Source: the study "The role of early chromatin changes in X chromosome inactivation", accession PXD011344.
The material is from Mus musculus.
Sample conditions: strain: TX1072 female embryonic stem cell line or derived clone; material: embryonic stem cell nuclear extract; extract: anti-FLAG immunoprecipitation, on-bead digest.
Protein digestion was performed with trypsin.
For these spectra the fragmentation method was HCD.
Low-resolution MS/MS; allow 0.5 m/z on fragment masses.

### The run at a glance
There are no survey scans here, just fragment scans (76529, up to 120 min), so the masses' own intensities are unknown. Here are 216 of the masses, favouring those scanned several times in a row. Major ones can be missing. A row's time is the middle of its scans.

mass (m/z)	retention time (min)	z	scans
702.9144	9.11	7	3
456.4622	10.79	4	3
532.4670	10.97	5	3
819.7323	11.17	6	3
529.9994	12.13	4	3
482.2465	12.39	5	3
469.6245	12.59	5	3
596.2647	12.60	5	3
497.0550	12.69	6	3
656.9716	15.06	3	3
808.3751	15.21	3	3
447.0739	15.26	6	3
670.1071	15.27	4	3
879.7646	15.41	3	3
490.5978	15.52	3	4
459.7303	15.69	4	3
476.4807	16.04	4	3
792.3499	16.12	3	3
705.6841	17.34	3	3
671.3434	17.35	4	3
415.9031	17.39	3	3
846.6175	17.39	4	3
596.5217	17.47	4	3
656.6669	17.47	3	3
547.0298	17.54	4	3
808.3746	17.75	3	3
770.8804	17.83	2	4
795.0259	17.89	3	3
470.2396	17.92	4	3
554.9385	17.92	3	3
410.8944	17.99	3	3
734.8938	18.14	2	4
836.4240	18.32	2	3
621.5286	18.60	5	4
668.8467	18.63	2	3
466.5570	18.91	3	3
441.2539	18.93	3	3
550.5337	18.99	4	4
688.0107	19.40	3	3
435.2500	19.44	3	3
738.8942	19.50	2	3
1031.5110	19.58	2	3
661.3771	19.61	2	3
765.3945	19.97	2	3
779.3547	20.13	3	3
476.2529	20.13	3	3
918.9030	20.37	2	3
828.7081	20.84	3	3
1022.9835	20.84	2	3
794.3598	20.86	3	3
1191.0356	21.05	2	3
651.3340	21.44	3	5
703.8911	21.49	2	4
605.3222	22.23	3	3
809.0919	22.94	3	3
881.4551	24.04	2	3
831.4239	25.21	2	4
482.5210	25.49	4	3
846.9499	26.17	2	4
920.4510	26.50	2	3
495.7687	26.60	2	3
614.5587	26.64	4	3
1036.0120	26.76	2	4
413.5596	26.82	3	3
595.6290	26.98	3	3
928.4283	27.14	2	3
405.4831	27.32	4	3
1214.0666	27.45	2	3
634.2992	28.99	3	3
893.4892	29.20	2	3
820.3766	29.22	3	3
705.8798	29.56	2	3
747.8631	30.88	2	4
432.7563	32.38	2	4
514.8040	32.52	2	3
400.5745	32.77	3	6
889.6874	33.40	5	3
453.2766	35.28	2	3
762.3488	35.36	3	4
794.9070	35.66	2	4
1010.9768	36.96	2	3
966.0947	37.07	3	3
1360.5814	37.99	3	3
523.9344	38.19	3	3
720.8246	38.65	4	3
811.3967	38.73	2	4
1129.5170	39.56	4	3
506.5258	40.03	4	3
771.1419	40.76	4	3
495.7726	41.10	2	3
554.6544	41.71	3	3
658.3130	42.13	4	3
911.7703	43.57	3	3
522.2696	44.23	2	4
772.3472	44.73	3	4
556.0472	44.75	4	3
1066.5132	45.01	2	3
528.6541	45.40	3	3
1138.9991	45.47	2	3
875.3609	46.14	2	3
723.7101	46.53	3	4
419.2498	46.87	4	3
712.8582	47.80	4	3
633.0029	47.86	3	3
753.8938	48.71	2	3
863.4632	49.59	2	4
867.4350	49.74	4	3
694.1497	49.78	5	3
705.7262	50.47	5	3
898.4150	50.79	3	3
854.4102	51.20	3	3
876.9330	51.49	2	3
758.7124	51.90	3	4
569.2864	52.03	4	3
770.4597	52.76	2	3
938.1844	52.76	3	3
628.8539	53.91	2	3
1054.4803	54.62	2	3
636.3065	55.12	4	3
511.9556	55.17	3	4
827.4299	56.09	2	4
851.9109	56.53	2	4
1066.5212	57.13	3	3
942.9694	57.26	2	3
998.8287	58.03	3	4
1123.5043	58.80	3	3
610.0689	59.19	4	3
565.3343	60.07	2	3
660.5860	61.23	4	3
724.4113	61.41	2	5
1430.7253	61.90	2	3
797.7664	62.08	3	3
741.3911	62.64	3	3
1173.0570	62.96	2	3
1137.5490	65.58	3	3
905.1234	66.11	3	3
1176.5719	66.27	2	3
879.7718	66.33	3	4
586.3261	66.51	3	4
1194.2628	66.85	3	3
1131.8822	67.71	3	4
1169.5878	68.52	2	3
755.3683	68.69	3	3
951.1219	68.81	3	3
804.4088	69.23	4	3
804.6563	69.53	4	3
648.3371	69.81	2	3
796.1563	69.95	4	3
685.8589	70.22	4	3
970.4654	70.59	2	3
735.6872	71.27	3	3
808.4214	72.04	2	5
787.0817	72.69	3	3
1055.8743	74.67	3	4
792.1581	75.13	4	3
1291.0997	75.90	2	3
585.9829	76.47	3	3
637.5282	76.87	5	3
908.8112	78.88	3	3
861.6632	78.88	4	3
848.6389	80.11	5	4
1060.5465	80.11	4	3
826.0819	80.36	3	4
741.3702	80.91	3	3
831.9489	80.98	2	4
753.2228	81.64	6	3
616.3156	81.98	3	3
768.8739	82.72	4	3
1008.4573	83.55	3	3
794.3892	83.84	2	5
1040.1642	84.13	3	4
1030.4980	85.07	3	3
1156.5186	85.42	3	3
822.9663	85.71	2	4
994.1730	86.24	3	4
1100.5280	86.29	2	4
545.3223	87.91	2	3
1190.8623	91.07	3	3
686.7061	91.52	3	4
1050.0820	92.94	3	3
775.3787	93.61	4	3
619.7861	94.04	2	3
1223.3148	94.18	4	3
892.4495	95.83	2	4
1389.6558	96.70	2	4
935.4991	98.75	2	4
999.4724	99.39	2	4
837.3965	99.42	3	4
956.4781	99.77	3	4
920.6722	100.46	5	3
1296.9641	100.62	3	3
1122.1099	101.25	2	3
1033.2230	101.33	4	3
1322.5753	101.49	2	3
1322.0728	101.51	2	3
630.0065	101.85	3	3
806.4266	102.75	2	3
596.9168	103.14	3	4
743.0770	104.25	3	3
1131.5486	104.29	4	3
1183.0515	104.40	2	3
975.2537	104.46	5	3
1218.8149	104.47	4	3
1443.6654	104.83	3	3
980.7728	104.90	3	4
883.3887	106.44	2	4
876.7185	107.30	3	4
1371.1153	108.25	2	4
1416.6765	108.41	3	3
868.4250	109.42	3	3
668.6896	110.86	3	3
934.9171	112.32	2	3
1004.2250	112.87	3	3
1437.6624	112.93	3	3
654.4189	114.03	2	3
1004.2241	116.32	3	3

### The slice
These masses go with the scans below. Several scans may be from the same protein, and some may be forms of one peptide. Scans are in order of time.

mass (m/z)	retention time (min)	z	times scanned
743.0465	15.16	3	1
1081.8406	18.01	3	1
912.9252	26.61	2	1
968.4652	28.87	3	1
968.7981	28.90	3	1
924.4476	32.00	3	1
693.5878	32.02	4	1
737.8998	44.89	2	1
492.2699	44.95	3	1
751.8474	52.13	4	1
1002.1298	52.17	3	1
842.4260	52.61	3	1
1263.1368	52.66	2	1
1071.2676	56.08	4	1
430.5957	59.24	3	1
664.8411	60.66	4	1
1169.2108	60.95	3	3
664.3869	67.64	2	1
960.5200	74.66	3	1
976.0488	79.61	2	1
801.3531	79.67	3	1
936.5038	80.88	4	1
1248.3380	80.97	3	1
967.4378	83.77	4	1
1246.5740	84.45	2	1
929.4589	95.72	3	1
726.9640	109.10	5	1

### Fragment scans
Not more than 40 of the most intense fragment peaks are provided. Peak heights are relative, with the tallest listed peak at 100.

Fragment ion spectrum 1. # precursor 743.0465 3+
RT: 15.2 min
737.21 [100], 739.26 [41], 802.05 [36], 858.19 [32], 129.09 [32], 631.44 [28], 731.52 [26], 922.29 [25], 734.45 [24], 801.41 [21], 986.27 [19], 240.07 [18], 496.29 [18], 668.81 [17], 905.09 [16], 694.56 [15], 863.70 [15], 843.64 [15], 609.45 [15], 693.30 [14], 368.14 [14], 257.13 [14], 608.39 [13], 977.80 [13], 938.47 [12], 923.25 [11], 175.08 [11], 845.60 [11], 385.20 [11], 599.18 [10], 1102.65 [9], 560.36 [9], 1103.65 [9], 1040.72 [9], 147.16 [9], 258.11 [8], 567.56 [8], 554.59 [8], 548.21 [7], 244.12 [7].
Hits:
1. QQQQIENQQQMLVAKEQR (0.99)
Identified fragments: 175.08: y1; 560.36: y4; 631.44: y5; 843.64: y7; 1102.65: y9; 801.41: y13++; 858.19: y14++; 922.29: y15++; 986.27: y16++; 257.13: b2; 129.09: b2++; 385.20: b3; 693.30: b11++; 240.07: b2-NH3; 368.14: b3-NH3; 496.29: b4-NH3; 608.39: b5-H2O; 554.59: b9-H2O++

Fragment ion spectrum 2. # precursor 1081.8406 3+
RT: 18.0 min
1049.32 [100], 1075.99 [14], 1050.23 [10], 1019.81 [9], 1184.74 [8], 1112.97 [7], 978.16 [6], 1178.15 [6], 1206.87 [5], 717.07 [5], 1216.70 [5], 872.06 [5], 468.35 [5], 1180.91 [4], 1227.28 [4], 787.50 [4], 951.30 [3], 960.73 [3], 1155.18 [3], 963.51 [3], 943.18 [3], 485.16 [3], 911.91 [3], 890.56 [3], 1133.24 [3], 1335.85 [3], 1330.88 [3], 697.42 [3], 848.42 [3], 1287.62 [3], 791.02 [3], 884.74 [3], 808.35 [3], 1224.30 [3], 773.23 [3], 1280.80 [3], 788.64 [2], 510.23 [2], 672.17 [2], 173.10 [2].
Hits: no reliable match

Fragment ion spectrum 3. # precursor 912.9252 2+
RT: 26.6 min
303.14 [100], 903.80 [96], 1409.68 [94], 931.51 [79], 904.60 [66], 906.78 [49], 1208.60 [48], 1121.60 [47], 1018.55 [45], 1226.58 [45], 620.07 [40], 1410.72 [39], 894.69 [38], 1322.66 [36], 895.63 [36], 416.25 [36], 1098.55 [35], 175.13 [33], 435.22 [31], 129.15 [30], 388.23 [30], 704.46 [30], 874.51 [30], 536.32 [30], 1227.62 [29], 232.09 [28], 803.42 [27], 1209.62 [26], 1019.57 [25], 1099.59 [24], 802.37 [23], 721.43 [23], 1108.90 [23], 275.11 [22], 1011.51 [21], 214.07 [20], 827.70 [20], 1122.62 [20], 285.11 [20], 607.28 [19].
Hits:
1. SSGAISNSCSPLNATSGSGK (0.99)
Identified fragments: 435.22: y5; 536.32: y6; 607.28: y7; 721.43: y8; 931.51: y10; 1018.55: y11; 1121.60: y12; 1208.60: y13; 1322.66: y14; 1409.68: y15; 175.13: b2; 232.09: b3; 303.14: b4; 416.25: b5; 704.46: b8; 129.15: y1-H2O; 214.07: b3-H2O; 285.11: b4-H2O; 275.11: a4; 388.23: a5; 903.80: precursor-H2O++; 1019.57: y11 iso1; 1122.62: y12 iso1; 1209.62: y13 iso1; 1410.72: y15 iso1

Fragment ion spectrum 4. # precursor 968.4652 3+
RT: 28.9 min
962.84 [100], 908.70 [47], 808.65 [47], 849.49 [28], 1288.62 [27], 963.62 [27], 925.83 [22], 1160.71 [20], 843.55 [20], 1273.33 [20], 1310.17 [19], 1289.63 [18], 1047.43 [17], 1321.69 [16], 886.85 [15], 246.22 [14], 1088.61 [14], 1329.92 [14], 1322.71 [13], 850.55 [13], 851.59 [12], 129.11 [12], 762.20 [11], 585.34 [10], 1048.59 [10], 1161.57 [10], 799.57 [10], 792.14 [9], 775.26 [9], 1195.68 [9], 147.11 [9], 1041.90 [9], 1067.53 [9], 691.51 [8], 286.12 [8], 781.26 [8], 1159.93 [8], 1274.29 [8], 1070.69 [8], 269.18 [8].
Hits:
1. ERPSDEEGFLQPHGEKSSENYQIVK (0.99)
Identified fragments: 147.11: y1; 246.22: y2; 1067.53: y9; 1195.68: y10; 691.51: y12++; 808.65: y14++; 1159.93: y20++; 925.83: y24+++; 286.12: b2; 585.34: b5; 1047.43: b9; 1288.62: b11; 762.20: b13++; 1070.69: b19++; 1273.33: b22++; 849.49: b22+++; 1329.92: b23++; 886.85: b23+++; 129.11: y1-H2O; 799.57: y14-H2O++; 269.18: b2-NH3; 1048.59: b9 iso1; 1289.63: b11 iso1

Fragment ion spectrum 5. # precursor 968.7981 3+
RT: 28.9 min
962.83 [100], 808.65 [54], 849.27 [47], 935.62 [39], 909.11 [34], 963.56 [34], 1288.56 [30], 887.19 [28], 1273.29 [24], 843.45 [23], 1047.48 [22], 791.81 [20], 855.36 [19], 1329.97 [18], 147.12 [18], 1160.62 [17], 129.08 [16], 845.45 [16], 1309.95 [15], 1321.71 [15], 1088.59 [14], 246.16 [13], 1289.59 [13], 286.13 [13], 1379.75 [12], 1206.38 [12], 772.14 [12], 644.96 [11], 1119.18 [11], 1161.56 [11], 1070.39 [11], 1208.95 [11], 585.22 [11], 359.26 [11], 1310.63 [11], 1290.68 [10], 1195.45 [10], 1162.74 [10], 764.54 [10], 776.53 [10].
Hits:
1. ERPSDEEGFLQPHGEKSSENYQIVK as its M+1 isotope (0.85)
Identified fragments: 147.12: y1; 246.16: y2; 359.26: y3; 764.54: y6; 808.65: y14++; 1309.95: y23++; 286.13: b2; 585.22: b5; 843.45: b7; 1047.48: b9; 1288.56: b11; 644.96: b11++; 855.36: b15++; 1070.39: b19++; 1273.29: b22++; 849.27: b22+++; 1329.97: b23++; 129.08: y1-H2O; 1289.59: b11 iso1

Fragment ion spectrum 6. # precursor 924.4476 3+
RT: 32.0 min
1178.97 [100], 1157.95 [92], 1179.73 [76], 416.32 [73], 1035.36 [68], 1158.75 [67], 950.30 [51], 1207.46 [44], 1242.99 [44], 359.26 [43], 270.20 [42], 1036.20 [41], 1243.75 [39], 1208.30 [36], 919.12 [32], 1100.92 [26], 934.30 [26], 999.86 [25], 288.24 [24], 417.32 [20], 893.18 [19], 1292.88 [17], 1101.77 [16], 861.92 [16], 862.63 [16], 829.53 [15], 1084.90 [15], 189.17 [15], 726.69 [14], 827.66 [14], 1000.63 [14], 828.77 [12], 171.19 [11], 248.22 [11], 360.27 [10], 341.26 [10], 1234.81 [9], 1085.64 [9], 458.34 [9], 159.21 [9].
Hits:
1. STVAVNMSDLGSQPREDREPADPATK (0.90)
Identified fragments: 248.22: y2; 416.32: y4; 934.30: y17++; 1035.36: y19++; 1100.92: y20++; 1157.95: y21++; 1207.46: y22++; 1242.99: y23++; 861.92: y24+++; 189.17: b2; 288.24: b3; 359.26: b4; 458.34: b5; 1085.64: b20++; 1178.97: b22++; 171.19: b2-H2O; 270.20: b3-H2O; 341.26: b4-H2O; 360.27: b4 iso1; 417.32: y4 iso1

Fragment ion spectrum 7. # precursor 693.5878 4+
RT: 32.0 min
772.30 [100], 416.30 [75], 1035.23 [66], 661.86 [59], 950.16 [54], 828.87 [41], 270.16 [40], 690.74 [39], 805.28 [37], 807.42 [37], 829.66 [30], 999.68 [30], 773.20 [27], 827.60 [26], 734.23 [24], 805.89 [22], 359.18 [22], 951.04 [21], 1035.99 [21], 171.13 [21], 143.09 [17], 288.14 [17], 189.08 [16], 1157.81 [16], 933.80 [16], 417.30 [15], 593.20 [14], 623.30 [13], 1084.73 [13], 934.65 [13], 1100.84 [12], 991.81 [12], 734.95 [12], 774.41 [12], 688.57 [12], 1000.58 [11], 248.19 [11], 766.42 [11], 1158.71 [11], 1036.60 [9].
Same neutral mass as scan 6, at another charge and at about the same time. Recurring here: scan 6's b3, b4, y2, y4, y17++, y19++, y20++ and y21++.
Hits:
1. STVAVNMSDLGSQPREDREPADPATK (0.99)
Identified fragments: 248.19: y2; 416.30: y4; 805.89: y14++; 933.80: y17++; 623.30: y17+++; 991.81: y18++; 1035.23: y19++; 690.74: y19+++; 1100.84: y20++; 734.23: y20+++; 1157.81: y21++; 828.87: y23+++; 189.08: b2; 288.14: b3; 359.18: b4; 270.16: b3-H2O; 772.30: b15++ or y21+++; 417.30: y4 iso1

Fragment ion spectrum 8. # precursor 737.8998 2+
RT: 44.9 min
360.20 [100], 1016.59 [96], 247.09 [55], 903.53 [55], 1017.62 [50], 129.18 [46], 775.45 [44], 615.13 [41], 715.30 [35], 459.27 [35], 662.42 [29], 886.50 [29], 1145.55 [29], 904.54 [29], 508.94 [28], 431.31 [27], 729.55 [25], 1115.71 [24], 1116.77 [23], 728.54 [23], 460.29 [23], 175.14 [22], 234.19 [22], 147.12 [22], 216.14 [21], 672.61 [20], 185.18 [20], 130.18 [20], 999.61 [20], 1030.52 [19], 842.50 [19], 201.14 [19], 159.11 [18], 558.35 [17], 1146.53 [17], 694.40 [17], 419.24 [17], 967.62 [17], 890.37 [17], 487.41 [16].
Hits:
1. MDLVLQLKDNASK (0.99)
Identified fragments: 147.12: y1; 234.19: y2; 419.24: y4; 662.42: y6; 775.45: y7; 903.53: y8; 1016.59: y9; 508.94: y9++; 1115.71: y10; 558.35: y10++; 615.13: y11++; 672.61: y12++; 247.09: b2; 360.20: b3; 459.27: b4; 129.18: y1-H2O; 216.14: y2-H2O; 886.50: y8-NH3; 999.61: y9-NH3; 431.31: a4; 904.54: y8 iso1; 1017.62: y9 iso1

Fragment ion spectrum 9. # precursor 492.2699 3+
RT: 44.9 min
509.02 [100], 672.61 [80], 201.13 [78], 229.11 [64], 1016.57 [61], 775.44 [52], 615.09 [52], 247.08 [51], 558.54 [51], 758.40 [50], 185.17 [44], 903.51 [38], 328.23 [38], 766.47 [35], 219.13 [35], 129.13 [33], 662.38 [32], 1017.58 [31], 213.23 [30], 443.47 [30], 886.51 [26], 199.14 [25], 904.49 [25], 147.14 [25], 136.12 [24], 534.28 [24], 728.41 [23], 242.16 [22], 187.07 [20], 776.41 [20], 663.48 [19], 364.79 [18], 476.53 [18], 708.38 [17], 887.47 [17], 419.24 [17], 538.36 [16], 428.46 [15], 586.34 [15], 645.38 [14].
The same neutral mass as scan 8, at another charge and at about the same time. Shared peaks include scan 8's y6, y7, y8, y9, y9++, y10++, y11++ and y12++.
Hits:
1. MDLVLQLKDNASK (0.99)
Identified fragments: 147.14: y1; 419.24: y4; 534.28: y5; 662.38: y6; 775.44: y7; 903.51: y8; 1016.57: y9; 509.02: y9++; 558.54: y10++; 615.09: y11++; 672.61: y12++; 247.08: b2; 129.13: y1-H2O; 645.38: y6-NH3; 886.51: y8-NH3; 443.47: y8-H2O++; 229.11: b2-H2O; 219.13: a2; 776.41: y7 iso1; 887.47: y8-NH3 iso1; 904.49: y8 iso1; 1017.58: y9 iso1

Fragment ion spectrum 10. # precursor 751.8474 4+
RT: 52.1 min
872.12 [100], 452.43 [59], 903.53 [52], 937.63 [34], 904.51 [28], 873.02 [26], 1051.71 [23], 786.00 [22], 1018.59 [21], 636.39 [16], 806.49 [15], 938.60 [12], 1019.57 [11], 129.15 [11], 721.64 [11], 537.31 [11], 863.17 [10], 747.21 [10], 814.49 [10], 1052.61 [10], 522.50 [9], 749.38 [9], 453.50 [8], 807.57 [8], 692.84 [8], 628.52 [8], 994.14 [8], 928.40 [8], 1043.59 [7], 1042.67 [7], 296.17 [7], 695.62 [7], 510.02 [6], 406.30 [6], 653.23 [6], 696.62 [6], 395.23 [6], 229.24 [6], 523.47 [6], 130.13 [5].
Hits:
1. GTHVYRGPEEEEGEGDMLDPGLVMTGTK (0.99)
Identified fragments: 406.30: y4; 537.31: y5; 636.39: y6; 749.38: y7; 806.49: y8; 903.53: y9; 452.43: y9++; 1018.59: y10; 510.02: y10++; 296.17: b3; 395.23: b4; 628.52: b11++; 692.84: b12++; 721.64: b13++; 786.00: b14++; 814.49: b15++; 872.12: b16++; 937.63: b17++; 994.14: b18++; 1051.71: b19++; 129.15: y1-H2O; 863.17: b16-H2O++; 928.40: b17-H2O++; 1042.67: b19-H2O++; 807.57: y8 iso1; 904.51: y9 iso1; 1019.57: y10 iso1

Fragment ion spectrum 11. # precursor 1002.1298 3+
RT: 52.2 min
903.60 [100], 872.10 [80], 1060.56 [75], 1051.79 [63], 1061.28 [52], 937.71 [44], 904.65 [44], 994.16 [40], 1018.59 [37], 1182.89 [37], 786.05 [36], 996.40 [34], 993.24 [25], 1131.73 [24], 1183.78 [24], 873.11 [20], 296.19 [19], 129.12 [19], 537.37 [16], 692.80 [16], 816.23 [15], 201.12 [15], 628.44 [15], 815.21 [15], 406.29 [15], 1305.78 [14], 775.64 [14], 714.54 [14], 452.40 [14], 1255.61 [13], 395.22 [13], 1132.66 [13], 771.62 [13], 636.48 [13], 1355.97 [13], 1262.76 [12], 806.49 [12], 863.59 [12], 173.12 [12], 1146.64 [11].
The same neutral mass as scan 10, at another charge and at about the same time. Recurring here: that scan's b19++, y4, y5, y6, y8, y9, y9++ and y10.
Hits:
1. GTHVYRGPEEEEGEGDMLDPGLVMTGTK (0.99)
Identified fragments: 406.29: y4; 537.37: y5; 636.48: y6; 806.49: y8; 903.60: y9; 452.40: y9++; 1018.59: y10; 1131.73: y11; 1262.76: y12; 1305.78: y24++; 296.19: b3; 395.22: b4; 714.54: b6; 1255.61: b11; 628.44: b11++; 692.80: b12++; 786.05: b14++; 872.10: b16++; 937.71: b17++; 994.16: b18++; 1051.79: b19++; 129.12: y1-H2O; 996.40: precursor-H2O+++; 904.65: y9 iso1; 1132.66: y11 iso1

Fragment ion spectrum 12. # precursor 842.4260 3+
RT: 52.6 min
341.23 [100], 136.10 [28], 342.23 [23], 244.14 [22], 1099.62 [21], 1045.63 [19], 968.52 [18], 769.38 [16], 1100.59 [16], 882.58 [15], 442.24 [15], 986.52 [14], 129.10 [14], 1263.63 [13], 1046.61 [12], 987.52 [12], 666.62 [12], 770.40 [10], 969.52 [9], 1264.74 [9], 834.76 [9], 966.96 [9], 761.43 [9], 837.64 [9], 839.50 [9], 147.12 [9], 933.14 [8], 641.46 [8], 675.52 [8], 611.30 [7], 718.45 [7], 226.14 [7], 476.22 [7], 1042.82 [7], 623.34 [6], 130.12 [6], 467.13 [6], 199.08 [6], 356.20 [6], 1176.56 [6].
Hits:
1. KGPQTVNSSSIYSMYLQQATPPK (0.99)
Identified fragments: 147.12: y1; 244.14: y2; 341.23: y3; 442.24: y4; 641.46: y6; 769.38: y7; 882.58: y8; 1045.63: y9; 1176.56: y10; 1263.63: y11; 611.30: b6; 986.52: b10; 1099.62: b11; 675.52: b13++; 1042.82: b19++; 129.10: y1-H2O; 226.14: y2-H2O; 761.43: y13-H2O++; 968.52: b10-H2O; 136.10: Y immonium; 1046.61: y9 iso1; 1100.59: b11 iso1; 1264.74: y11 iso1

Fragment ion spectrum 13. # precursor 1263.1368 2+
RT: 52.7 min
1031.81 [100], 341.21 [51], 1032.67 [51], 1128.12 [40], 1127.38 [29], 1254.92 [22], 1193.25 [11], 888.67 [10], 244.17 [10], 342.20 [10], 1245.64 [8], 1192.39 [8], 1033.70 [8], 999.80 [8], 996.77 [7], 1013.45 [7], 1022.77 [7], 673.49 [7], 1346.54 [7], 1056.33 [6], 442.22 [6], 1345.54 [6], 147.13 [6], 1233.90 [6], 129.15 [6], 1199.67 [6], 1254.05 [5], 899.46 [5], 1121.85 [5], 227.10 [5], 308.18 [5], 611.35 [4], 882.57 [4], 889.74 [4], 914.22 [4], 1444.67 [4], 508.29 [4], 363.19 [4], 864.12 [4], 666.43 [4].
Same neutral mass as scan 12, in a different charge state and at about the same time. The peaks in common include scan 12's b6, y1, y2, y3 and y4.
Hits:
1. KGPQTVNSSSIYSMYLQQATPPK (0.90)
Identified fragments: 147.13: y1; 244.17: y2; 341.21: y3; 442.22: y4; 611.35: b6; 899.46: b9; 129.15: y1-H2O; 227.10: y2-NH3; 1245.64: b12-NH3 or y11-H2O; 1254.05: precursor-H2O++

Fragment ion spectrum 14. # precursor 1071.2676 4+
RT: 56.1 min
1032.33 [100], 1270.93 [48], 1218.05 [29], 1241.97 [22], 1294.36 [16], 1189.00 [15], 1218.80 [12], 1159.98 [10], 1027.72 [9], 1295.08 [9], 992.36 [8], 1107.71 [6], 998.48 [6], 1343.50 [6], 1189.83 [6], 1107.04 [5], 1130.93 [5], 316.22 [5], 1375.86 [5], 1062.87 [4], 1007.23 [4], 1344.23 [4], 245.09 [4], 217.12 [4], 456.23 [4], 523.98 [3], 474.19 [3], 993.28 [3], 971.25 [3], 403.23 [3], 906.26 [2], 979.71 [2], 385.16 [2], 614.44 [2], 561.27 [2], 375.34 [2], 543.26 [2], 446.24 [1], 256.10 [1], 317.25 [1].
Hits:
1. SAPFASASSSAYYGGYSRPYGGDKPWPSLLDKEREESLR (0.90)
Identified fragments: 523.98: y8++; 998.48: y26+++; 1189.00: y31+++; 1218.05: y32+++; 1294.36: y35+++; 256.10: b3; 403.23: b4; 474.19: b5; 561.27: b6; 385.16: b4-H2O; 456.23: b5-H2O

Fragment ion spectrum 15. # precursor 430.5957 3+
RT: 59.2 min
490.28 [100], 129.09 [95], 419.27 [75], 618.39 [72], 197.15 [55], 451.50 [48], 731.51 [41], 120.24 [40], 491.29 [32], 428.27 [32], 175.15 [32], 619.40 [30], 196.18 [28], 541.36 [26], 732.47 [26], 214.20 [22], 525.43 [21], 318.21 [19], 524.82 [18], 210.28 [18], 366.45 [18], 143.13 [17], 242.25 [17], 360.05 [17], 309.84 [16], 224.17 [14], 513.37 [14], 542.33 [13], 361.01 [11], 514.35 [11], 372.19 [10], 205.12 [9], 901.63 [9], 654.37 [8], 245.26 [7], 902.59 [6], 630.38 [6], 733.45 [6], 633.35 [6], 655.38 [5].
Hits:
1. QIFGILKAPFR (0.99)
Identified fragments: 175.15: y1; 419.27: y3; 210.28: y3++; 490.28: y4; 618.39: y5; 309.84: y5++; 731.51: y6; 366.45: y6++; 901.63: y8; 451.50: y8++; 524.82: y9++; 242.25: b2; 224.17: b2-H2O; 372.19: b3-NH3; 428.27: b4-H2O; 541.36: b5-H2O; 654.37: b6-H2O; 214.20: a2; 120.24: F immonium; 491.29: y4 iso1; 619.40: y5 iso1; 902.59: y8 iso1

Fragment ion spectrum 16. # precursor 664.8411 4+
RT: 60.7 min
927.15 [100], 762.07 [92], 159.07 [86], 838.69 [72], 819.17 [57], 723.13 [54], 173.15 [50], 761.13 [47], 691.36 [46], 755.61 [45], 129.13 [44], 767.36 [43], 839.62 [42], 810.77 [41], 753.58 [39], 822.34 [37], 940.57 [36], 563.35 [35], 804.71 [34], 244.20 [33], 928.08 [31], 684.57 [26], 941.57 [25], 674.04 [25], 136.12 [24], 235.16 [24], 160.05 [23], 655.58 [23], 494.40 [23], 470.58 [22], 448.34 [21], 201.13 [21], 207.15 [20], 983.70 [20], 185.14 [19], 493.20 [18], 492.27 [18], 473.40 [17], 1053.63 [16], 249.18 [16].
Hits:
1. RTENGVGNPRVELTLSELQDMAAR (0.90)
Identified fragments: 448.34: y4; 563.35: y5; 691.36: y6; 655.58: b12++; 819.17: b15++; 927.15: b17++; 983.70: b18++; 753.58: b14-H2O++; 129.13: a1; 473.40: a4; 1053.63: a10; 804.71: y7 or b22+++

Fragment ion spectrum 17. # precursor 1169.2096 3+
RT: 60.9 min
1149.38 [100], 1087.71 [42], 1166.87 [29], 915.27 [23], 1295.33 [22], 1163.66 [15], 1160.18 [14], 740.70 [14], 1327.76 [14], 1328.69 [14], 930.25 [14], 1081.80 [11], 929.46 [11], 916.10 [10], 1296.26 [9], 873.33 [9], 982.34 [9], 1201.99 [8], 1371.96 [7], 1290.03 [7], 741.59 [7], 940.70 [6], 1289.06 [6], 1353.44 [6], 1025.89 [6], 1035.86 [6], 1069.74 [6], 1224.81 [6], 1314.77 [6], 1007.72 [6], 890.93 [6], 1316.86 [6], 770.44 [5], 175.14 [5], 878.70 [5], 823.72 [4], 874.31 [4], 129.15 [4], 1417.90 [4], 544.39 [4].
Hits:
1. SSAPAQEEEEDPLAYYENHTSQIEIVRQDR as its M+1 isotope (0.65)
2. SSAPAQEEEEDPLAYYENHTSQIEIVRQ(+0.98)DR (0.05)
3. SSAPAQEEEEDPLAYYEN(+0.98)HTSQIEIVRQDR (0.05)
Identified fragments, assuming the first: 915.27: y7; 1166.87: y19++; 1289.06: y21++; 1353.44: y22++; 1417.90: y23++; 929.46: b9; 890.93: b16++; 1295.33: b23++; 1327.76: y11-NH3; 916.10: y7 iso1; 1328.69: y11-NH3 iso1

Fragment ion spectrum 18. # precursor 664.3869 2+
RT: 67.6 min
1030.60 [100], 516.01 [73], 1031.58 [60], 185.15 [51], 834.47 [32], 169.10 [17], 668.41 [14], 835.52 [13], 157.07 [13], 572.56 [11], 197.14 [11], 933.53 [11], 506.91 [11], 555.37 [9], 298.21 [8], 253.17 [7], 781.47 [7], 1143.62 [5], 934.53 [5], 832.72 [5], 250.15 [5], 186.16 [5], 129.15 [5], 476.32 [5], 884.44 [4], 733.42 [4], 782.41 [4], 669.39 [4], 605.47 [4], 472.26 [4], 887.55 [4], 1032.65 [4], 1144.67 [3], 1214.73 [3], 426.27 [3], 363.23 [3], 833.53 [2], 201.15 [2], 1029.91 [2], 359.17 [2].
Hits:
1. IAIPVTQELICK (0.99)
Identified fragments: 250.15: y2; 363.23: y3; 605.47: y5; 733.42: y6; 834.47: y7; 933.53: y8; 1030.60: y9; 516.01: y9++; 1143.62: y10; 572.56: y10++; 1214.73: y11; 185.15: b2; 298.21: b3; 129.15: y1-H2O; 506.91: y9-H2O++; 157.07: a2; 934.53: y8 iso1; 1031.58: y9 iso1; 1144.67: y10 iso1

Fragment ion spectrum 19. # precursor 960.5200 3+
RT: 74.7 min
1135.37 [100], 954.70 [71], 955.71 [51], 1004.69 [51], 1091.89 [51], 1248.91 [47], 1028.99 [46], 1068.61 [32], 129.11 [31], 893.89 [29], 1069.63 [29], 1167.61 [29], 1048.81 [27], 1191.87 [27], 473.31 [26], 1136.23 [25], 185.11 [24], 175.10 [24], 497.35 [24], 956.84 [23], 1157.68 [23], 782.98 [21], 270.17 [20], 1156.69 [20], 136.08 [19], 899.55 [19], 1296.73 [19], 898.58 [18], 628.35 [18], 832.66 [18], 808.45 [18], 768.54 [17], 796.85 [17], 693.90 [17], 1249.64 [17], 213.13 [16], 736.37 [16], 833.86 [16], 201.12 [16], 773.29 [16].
Hits:
1. LVGLNLSSSPVSPVESPLRAWAEEGKR as its M+1 isotope (0.90)
Identified fragments: 175.10: y1; 1004.69: y18++; 1091.89: y20++; 1135.37: y21++; 1191.87: y22++; 1248.91: y23++; 213.13: b2; 270.17: b3; 497.35: b5; 832.66: b17++; 185.11: a2

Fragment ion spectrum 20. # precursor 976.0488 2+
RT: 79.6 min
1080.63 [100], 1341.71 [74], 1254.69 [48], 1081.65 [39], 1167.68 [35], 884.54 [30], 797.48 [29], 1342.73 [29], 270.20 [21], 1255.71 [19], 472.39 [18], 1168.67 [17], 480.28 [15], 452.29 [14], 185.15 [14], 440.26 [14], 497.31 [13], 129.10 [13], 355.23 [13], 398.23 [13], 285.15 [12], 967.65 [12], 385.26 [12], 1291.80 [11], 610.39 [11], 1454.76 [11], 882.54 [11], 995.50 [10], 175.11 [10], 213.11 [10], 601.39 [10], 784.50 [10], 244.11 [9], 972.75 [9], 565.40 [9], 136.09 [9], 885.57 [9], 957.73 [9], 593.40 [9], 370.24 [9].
Hits:
1. LVGLNLSSSPVSPVESPLR (0.99)
Identified fragments: 175.11: y1; 385.26: y3; 472.39: y4; 601.39: y5; 797.48: y7; 884.54: y8; 1080.63: y10; 1167.68: y11; 1254.69: y12; 1341.71: y13; 1454.76: y14; 213.11: b2; 270.20: b3; 497.31: b5; 610.39: b6; 784.50: b8; 480.28: b5-NH3; 593.40: b6-NH3; 185.15: a2; 355.23: a4; 885.57: y8 iso1; 1081.65: y10 iso1; 1168.67: y11 iso1; 1255.71: y12 iso1; 1342.73: y13 iso1

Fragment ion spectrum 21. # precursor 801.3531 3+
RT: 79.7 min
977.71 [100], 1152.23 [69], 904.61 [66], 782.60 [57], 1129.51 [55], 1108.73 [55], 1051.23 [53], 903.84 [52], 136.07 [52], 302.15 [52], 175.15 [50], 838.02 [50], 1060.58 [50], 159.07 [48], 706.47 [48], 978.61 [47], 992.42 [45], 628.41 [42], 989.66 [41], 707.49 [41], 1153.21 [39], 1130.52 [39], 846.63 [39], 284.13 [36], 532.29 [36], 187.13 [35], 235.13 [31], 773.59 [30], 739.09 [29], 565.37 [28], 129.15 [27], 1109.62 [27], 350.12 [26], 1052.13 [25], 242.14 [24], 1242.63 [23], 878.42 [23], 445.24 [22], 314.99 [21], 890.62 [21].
Hits:
1. VSDFFDQSSFLHNEMEWQR (0.99)
Identified fragments: 175.15: y1; 878.42: y6; 992.42: y7; 1129.51: y8; 565.37: y8++; 1242.63: y9; 739.09: y11++; 782.60: y12++; 846.63: y13++; 903.84: y14++; 977.71: y15++; 1051.23: y16++; 1108.73: y17++; 1152.23: y18++; 187.13: b2; 302.15: b3; 773.59: y12-H2O++; 284.13: b3-H2O; 628.41: b11-H2O++; 159.07: W immonium; 1130.52: y8 iso1

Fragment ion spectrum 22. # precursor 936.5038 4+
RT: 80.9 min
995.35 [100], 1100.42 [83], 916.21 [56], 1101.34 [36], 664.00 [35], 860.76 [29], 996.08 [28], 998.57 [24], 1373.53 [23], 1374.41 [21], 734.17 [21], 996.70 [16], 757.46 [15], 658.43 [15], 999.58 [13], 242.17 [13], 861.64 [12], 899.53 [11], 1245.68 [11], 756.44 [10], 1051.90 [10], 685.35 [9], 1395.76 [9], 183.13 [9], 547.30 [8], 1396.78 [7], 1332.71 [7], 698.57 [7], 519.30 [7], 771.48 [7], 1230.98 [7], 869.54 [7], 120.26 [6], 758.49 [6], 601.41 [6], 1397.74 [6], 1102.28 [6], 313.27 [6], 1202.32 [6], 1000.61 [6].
Hits:
1. VAAVGPYIQVPSTGGFPLPGDPVKPQSLTIASSAAHGR (0.90)
Identified fragments: 685.35: y7; 756.44: y8; 869.54: y9; 1395.76: y14; 698.57: y14++; 860.76: y17++; 995.35: y20++; 664.00: y20+++; 1051.90: y21++; 1100.42: y22++; 734.17: y22+++; 1202.32: y24++; 1230.98: y25++; 1373.53: y28++; 916.21: y28+++; 242.17: b3; 658.43: b7; 771.48: b8; 899.53: b9; 998.57: b10; 313.27: a4; 120.26: F immonium; 999.58: b10 iso1; 1396.78: y14 iso1

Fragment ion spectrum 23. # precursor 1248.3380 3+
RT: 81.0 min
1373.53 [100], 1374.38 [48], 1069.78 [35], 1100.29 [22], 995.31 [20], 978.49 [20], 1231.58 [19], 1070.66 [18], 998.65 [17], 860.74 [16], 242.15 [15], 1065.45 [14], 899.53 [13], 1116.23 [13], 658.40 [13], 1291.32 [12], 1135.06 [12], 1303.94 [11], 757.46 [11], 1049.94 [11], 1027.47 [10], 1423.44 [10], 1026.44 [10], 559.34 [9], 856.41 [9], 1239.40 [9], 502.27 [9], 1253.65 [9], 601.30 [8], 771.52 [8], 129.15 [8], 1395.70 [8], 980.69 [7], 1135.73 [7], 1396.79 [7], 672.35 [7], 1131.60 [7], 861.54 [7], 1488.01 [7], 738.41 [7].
Same neutral mass as scan 22, in a different charge state and at about the same time. Recurring here: that scan's b8, b9, b10, y14, y17++, y20++, y22++ and y28++.
Hits:
1. VAAVGPYIQVPSTGGFPLPGDPVKPQSLTIASSAAHGR (0.60)
Identified fragments: 1395.70: y14; 860.74: y17++; 995.31: y20++; 1100.29: y22++; 1373.53: y28++; 1116.23: y33+++; 1135.06: y34+++; 242.15: b3; 658.40: b7; 771.52: b8; 899.53: b9; 998.65: b10; 738.41: y8-H2O; 980.69: b10-H2O; 1396.79: y14 iso1

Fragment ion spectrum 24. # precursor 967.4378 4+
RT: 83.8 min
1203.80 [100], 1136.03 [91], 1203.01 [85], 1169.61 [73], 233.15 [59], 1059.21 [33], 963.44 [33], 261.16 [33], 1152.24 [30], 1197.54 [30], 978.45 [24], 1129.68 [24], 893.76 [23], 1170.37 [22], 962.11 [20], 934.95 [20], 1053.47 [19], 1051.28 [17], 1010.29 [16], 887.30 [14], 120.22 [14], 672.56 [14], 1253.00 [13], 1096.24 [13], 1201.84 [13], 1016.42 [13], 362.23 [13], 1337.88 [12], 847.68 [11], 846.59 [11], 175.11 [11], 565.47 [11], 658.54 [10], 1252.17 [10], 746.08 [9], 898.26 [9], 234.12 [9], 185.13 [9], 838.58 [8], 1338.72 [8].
Against scan 21, this peptide measures about 1464.68 Da heavier. Recurring here: that scan's y1, y8++, y13++, y16++ and y18++.
Hits:
1. LFTTTEQDEQGSKVSDFFDQSSFLHNEMEWQR (0.90)
Identified fragments: 175.11: y1; 565.47: y8++; 846.59: y13++; 1051.28: y16++; 1152.24: y18++; 1201.84: y19++; 1337.88: y22++; 934.95: y23+++; 1016.42: y25+++; 1059.21: y26+++; 1169.61: y29+++; 1203.01: y30+++; 1252.17: y31+++; 261.16: b2; 362.23: b3; 838.58: y20-NH3+++; 233.15: a2; 1129.68: y8 or y28-H2O+++; 120.22: F immonium

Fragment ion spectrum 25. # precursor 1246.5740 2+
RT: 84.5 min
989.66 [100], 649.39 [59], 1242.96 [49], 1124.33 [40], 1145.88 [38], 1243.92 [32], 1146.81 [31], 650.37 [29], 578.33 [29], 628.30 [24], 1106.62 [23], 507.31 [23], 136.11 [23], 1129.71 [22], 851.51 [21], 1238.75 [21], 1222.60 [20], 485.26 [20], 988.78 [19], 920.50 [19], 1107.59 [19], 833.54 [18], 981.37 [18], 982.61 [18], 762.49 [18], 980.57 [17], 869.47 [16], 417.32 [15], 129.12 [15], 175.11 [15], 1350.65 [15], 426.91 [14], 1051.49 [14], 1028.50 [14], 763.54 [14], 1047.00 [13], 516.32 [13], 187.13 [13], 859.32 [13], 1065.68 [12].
Hits:
1. GELTDPTGSGLDQDWSAIAATQCR (0.90)
Identified fragments: 175.11: y1; 507.31: y4; 578.33: y5; 649.39: y6; 762.49: y7; 833.54: y8; 920.50: y9; 1106.62: y10; 187.13: b2; 516.32: b5; 1028.50: b11; 650.37: y6 iso1; 1107.59: y10 iso1

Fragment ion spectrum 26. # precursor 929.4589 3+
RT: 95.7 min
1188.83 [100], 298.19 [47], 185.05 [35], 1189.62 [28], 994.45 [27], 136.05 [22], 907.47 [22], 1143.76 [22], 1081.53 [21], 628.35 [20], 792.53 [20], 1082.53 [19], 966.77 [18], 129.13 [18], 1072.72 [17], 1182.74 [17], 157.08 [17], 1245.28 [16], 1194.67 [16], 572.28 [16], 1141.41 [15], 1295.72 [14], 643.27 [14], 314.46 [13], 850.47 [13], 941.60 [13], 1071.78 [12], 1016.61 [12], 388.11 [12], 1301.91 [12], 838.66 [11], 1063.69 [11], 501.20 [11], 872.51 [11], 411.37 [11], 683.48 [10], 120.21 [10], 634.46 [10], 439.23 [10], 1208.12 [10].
Hits:
1. AILLPMDLDAHMSALLSSGGSCSAAAQR (0.90)
Identified fragments: 850.47: y9; 907.47: y10; 994.45: y11; 1081.53: y12; 1194.67: y13; 1188.83: y24++; 1245.28: y25++; 1301.91: y26++; 185.05: b2; 298.19: b3; 411.37: b4; 157.08: y1-H2O or a2; 1082.53: y12 iso1

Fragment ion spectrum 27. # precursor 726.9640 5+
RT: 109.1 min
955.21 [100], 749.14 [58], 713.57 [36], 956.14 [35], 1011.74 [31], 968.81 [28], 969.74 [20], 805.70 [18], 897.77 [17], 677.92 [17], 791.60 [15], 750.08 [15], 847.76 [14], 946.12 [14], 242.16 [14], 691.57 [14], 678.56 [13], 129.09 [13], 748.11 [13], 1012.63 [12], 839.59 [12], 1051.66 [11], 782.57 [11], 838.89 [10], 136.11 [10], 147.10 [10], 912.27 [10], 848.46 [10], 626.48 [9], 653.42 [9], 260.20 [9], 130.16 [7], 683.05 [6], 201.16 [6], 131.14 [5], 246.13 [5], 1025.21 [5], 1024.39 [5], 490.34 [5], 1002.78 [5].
Hits:
1. DGVEDHSPLMYHISLVDLLAACAEGKNVYTEIK (0.99)
Identified fragments: 147.10: y1; 260.20: y2; 490.34: y4; 246.13: y4++; 653.42: y5; 1051.66: y9; 626.48: y11++; 677.92: y12++; 749.14: y14++; 805.70: y15++; 968.81: y18++; 201.16: b4++; 691.57: b12++; 748.11: b13++; 791.60: b14++; 847.76: b15++; 897.77: b16++; 955.21: b17++; 1011.74: b18++; 129.09: y1-H2O; 242.16: y2-H2O; 946.12: b17-H2O++; 1002.78: b18-H2O++; 136.11: Y immonium

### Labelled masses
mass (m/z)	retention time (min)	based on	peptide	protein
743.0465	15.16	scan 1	QQQQIENQQQMLVAKEQR	Ppp1r13b
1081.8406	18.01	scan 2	no label	-
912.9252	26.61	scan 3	SSGAISNSCSPLNATSGSGK	Spice1
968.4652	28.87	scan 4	ERPSDEEGFLQPHGEKSSENYQIVK	Itpr3
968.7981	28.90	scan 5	ERPSDEEGFLQPHGEKSSENYQIVK as its M+1 isotope	Itpr3
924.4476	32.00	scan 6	STVAVNMSDLGSQPREDREPADPATK	Itpr3
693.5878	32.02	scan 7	STVAVNMSDLGSQPREDREPADPATK	Itpr3
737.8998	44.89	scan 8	MDLVLQLKDNASK	Itpr3
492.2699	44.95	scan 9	MDLVLQLKDNASK	Itpr3
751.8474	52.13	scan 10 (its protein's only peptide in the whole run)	GTHVYRGPEEEEGEGDMLDPGLVMTGTK	Adam19 (rests on one peptide)
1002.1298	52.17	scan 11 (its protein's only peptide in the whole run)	GTHVYRGPEEEEGEGDMLDPGLVMTGTK	Adam19 (rests on one peptide)
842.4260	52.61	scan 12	KGPQTVNSSSIYSMYLQQATPPK	Ppp1r13b
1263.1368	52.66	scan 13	KGPQTVNSSSIYSMYLQQATPPK	Ppp1r13b
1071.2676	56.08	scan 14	SAPFASASSSAYYGGYSRPYGGDKPWPSLLDKEREESLR	Nkap
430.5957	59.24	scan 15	QIFGILKAPFR	Itpr3
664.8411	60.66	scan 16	RTENGVGNPRVELTLSELQDMAAR	Ppp1r13b
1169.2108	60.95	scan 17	SSAPAQEEEEDPLAYYENHTSQIEIVRQDR as its M+1 isotope (uncertain)	Itpr3, if the peptide is right
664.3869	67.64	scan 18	IAIPVTQELICK	Itpr3
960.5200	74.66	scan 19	LVGLNLSSSPVSPVESPLRAWAEEGKR as its M+1 isotope	Spice1
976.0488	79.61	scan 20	LVGLNLSSSPVSPVESPLR	Spice1
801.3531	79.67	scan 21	VSDFFDQSSFLHNEMEWQR	Itpr3
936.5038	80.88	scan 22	VAAVGPYIQVPSTGGFPLPGDPVKPQSLTIASSAAHGR	Ppp1r13b
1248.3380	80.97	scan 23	VAAVGPYIQVPSTGGFPLPGDPVKPQSLTIASSAAHGR (uncertain)	Ppp1r13b, if the peptide is right
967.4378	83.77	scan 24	LFTTTEQDEQGSKVSDFFDQSSFLHNEMEWQR	Itpr3
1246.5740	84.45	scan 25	GELTDPTGSGLDQDWSAIAATQCR	Itpr3
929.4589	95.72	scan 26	AILLPMDLDAHMSALLSSGGSCSAAAQR	Itpr3
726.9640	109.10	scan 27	DGVEDHSPLMYHISLVDLLAACAEGKNVYTEIK	Itpr3

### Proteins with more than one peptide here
- Scans 1, 12, 13, 16 and 22: 4 peptides of Apoptosis-stimulating of p53 protein 1 (Ppp1r13b, Q62415). These scans cover residues 114-155, 343-380 and 567-589 of its 1087 residues. Scan 23 may belong here too.
- Scans 3, 19 and 20: 3 peptides of Spindle and centriole-associated protein 1 (Spice1, Q8C804). These scans cover residues 758-784 and 815-834 of its 860 residues.
- Scans 4, 5, 6, 7, 8, 9, 15, 18, 21, 24, 25, 26 and 27: 10 peptides of Inositol 1,4,5-trisphosphate-gated calcium channel ITPR3 (Itpr3, P70227). These scans cover residues 517-527, 643-654, 1149-1173, 1354-1386, 1537-1564, 1704-1727, 1802-1827, 1985-1997 and 2154-2185 of its 2670 residues. Scan 17 may belong here too.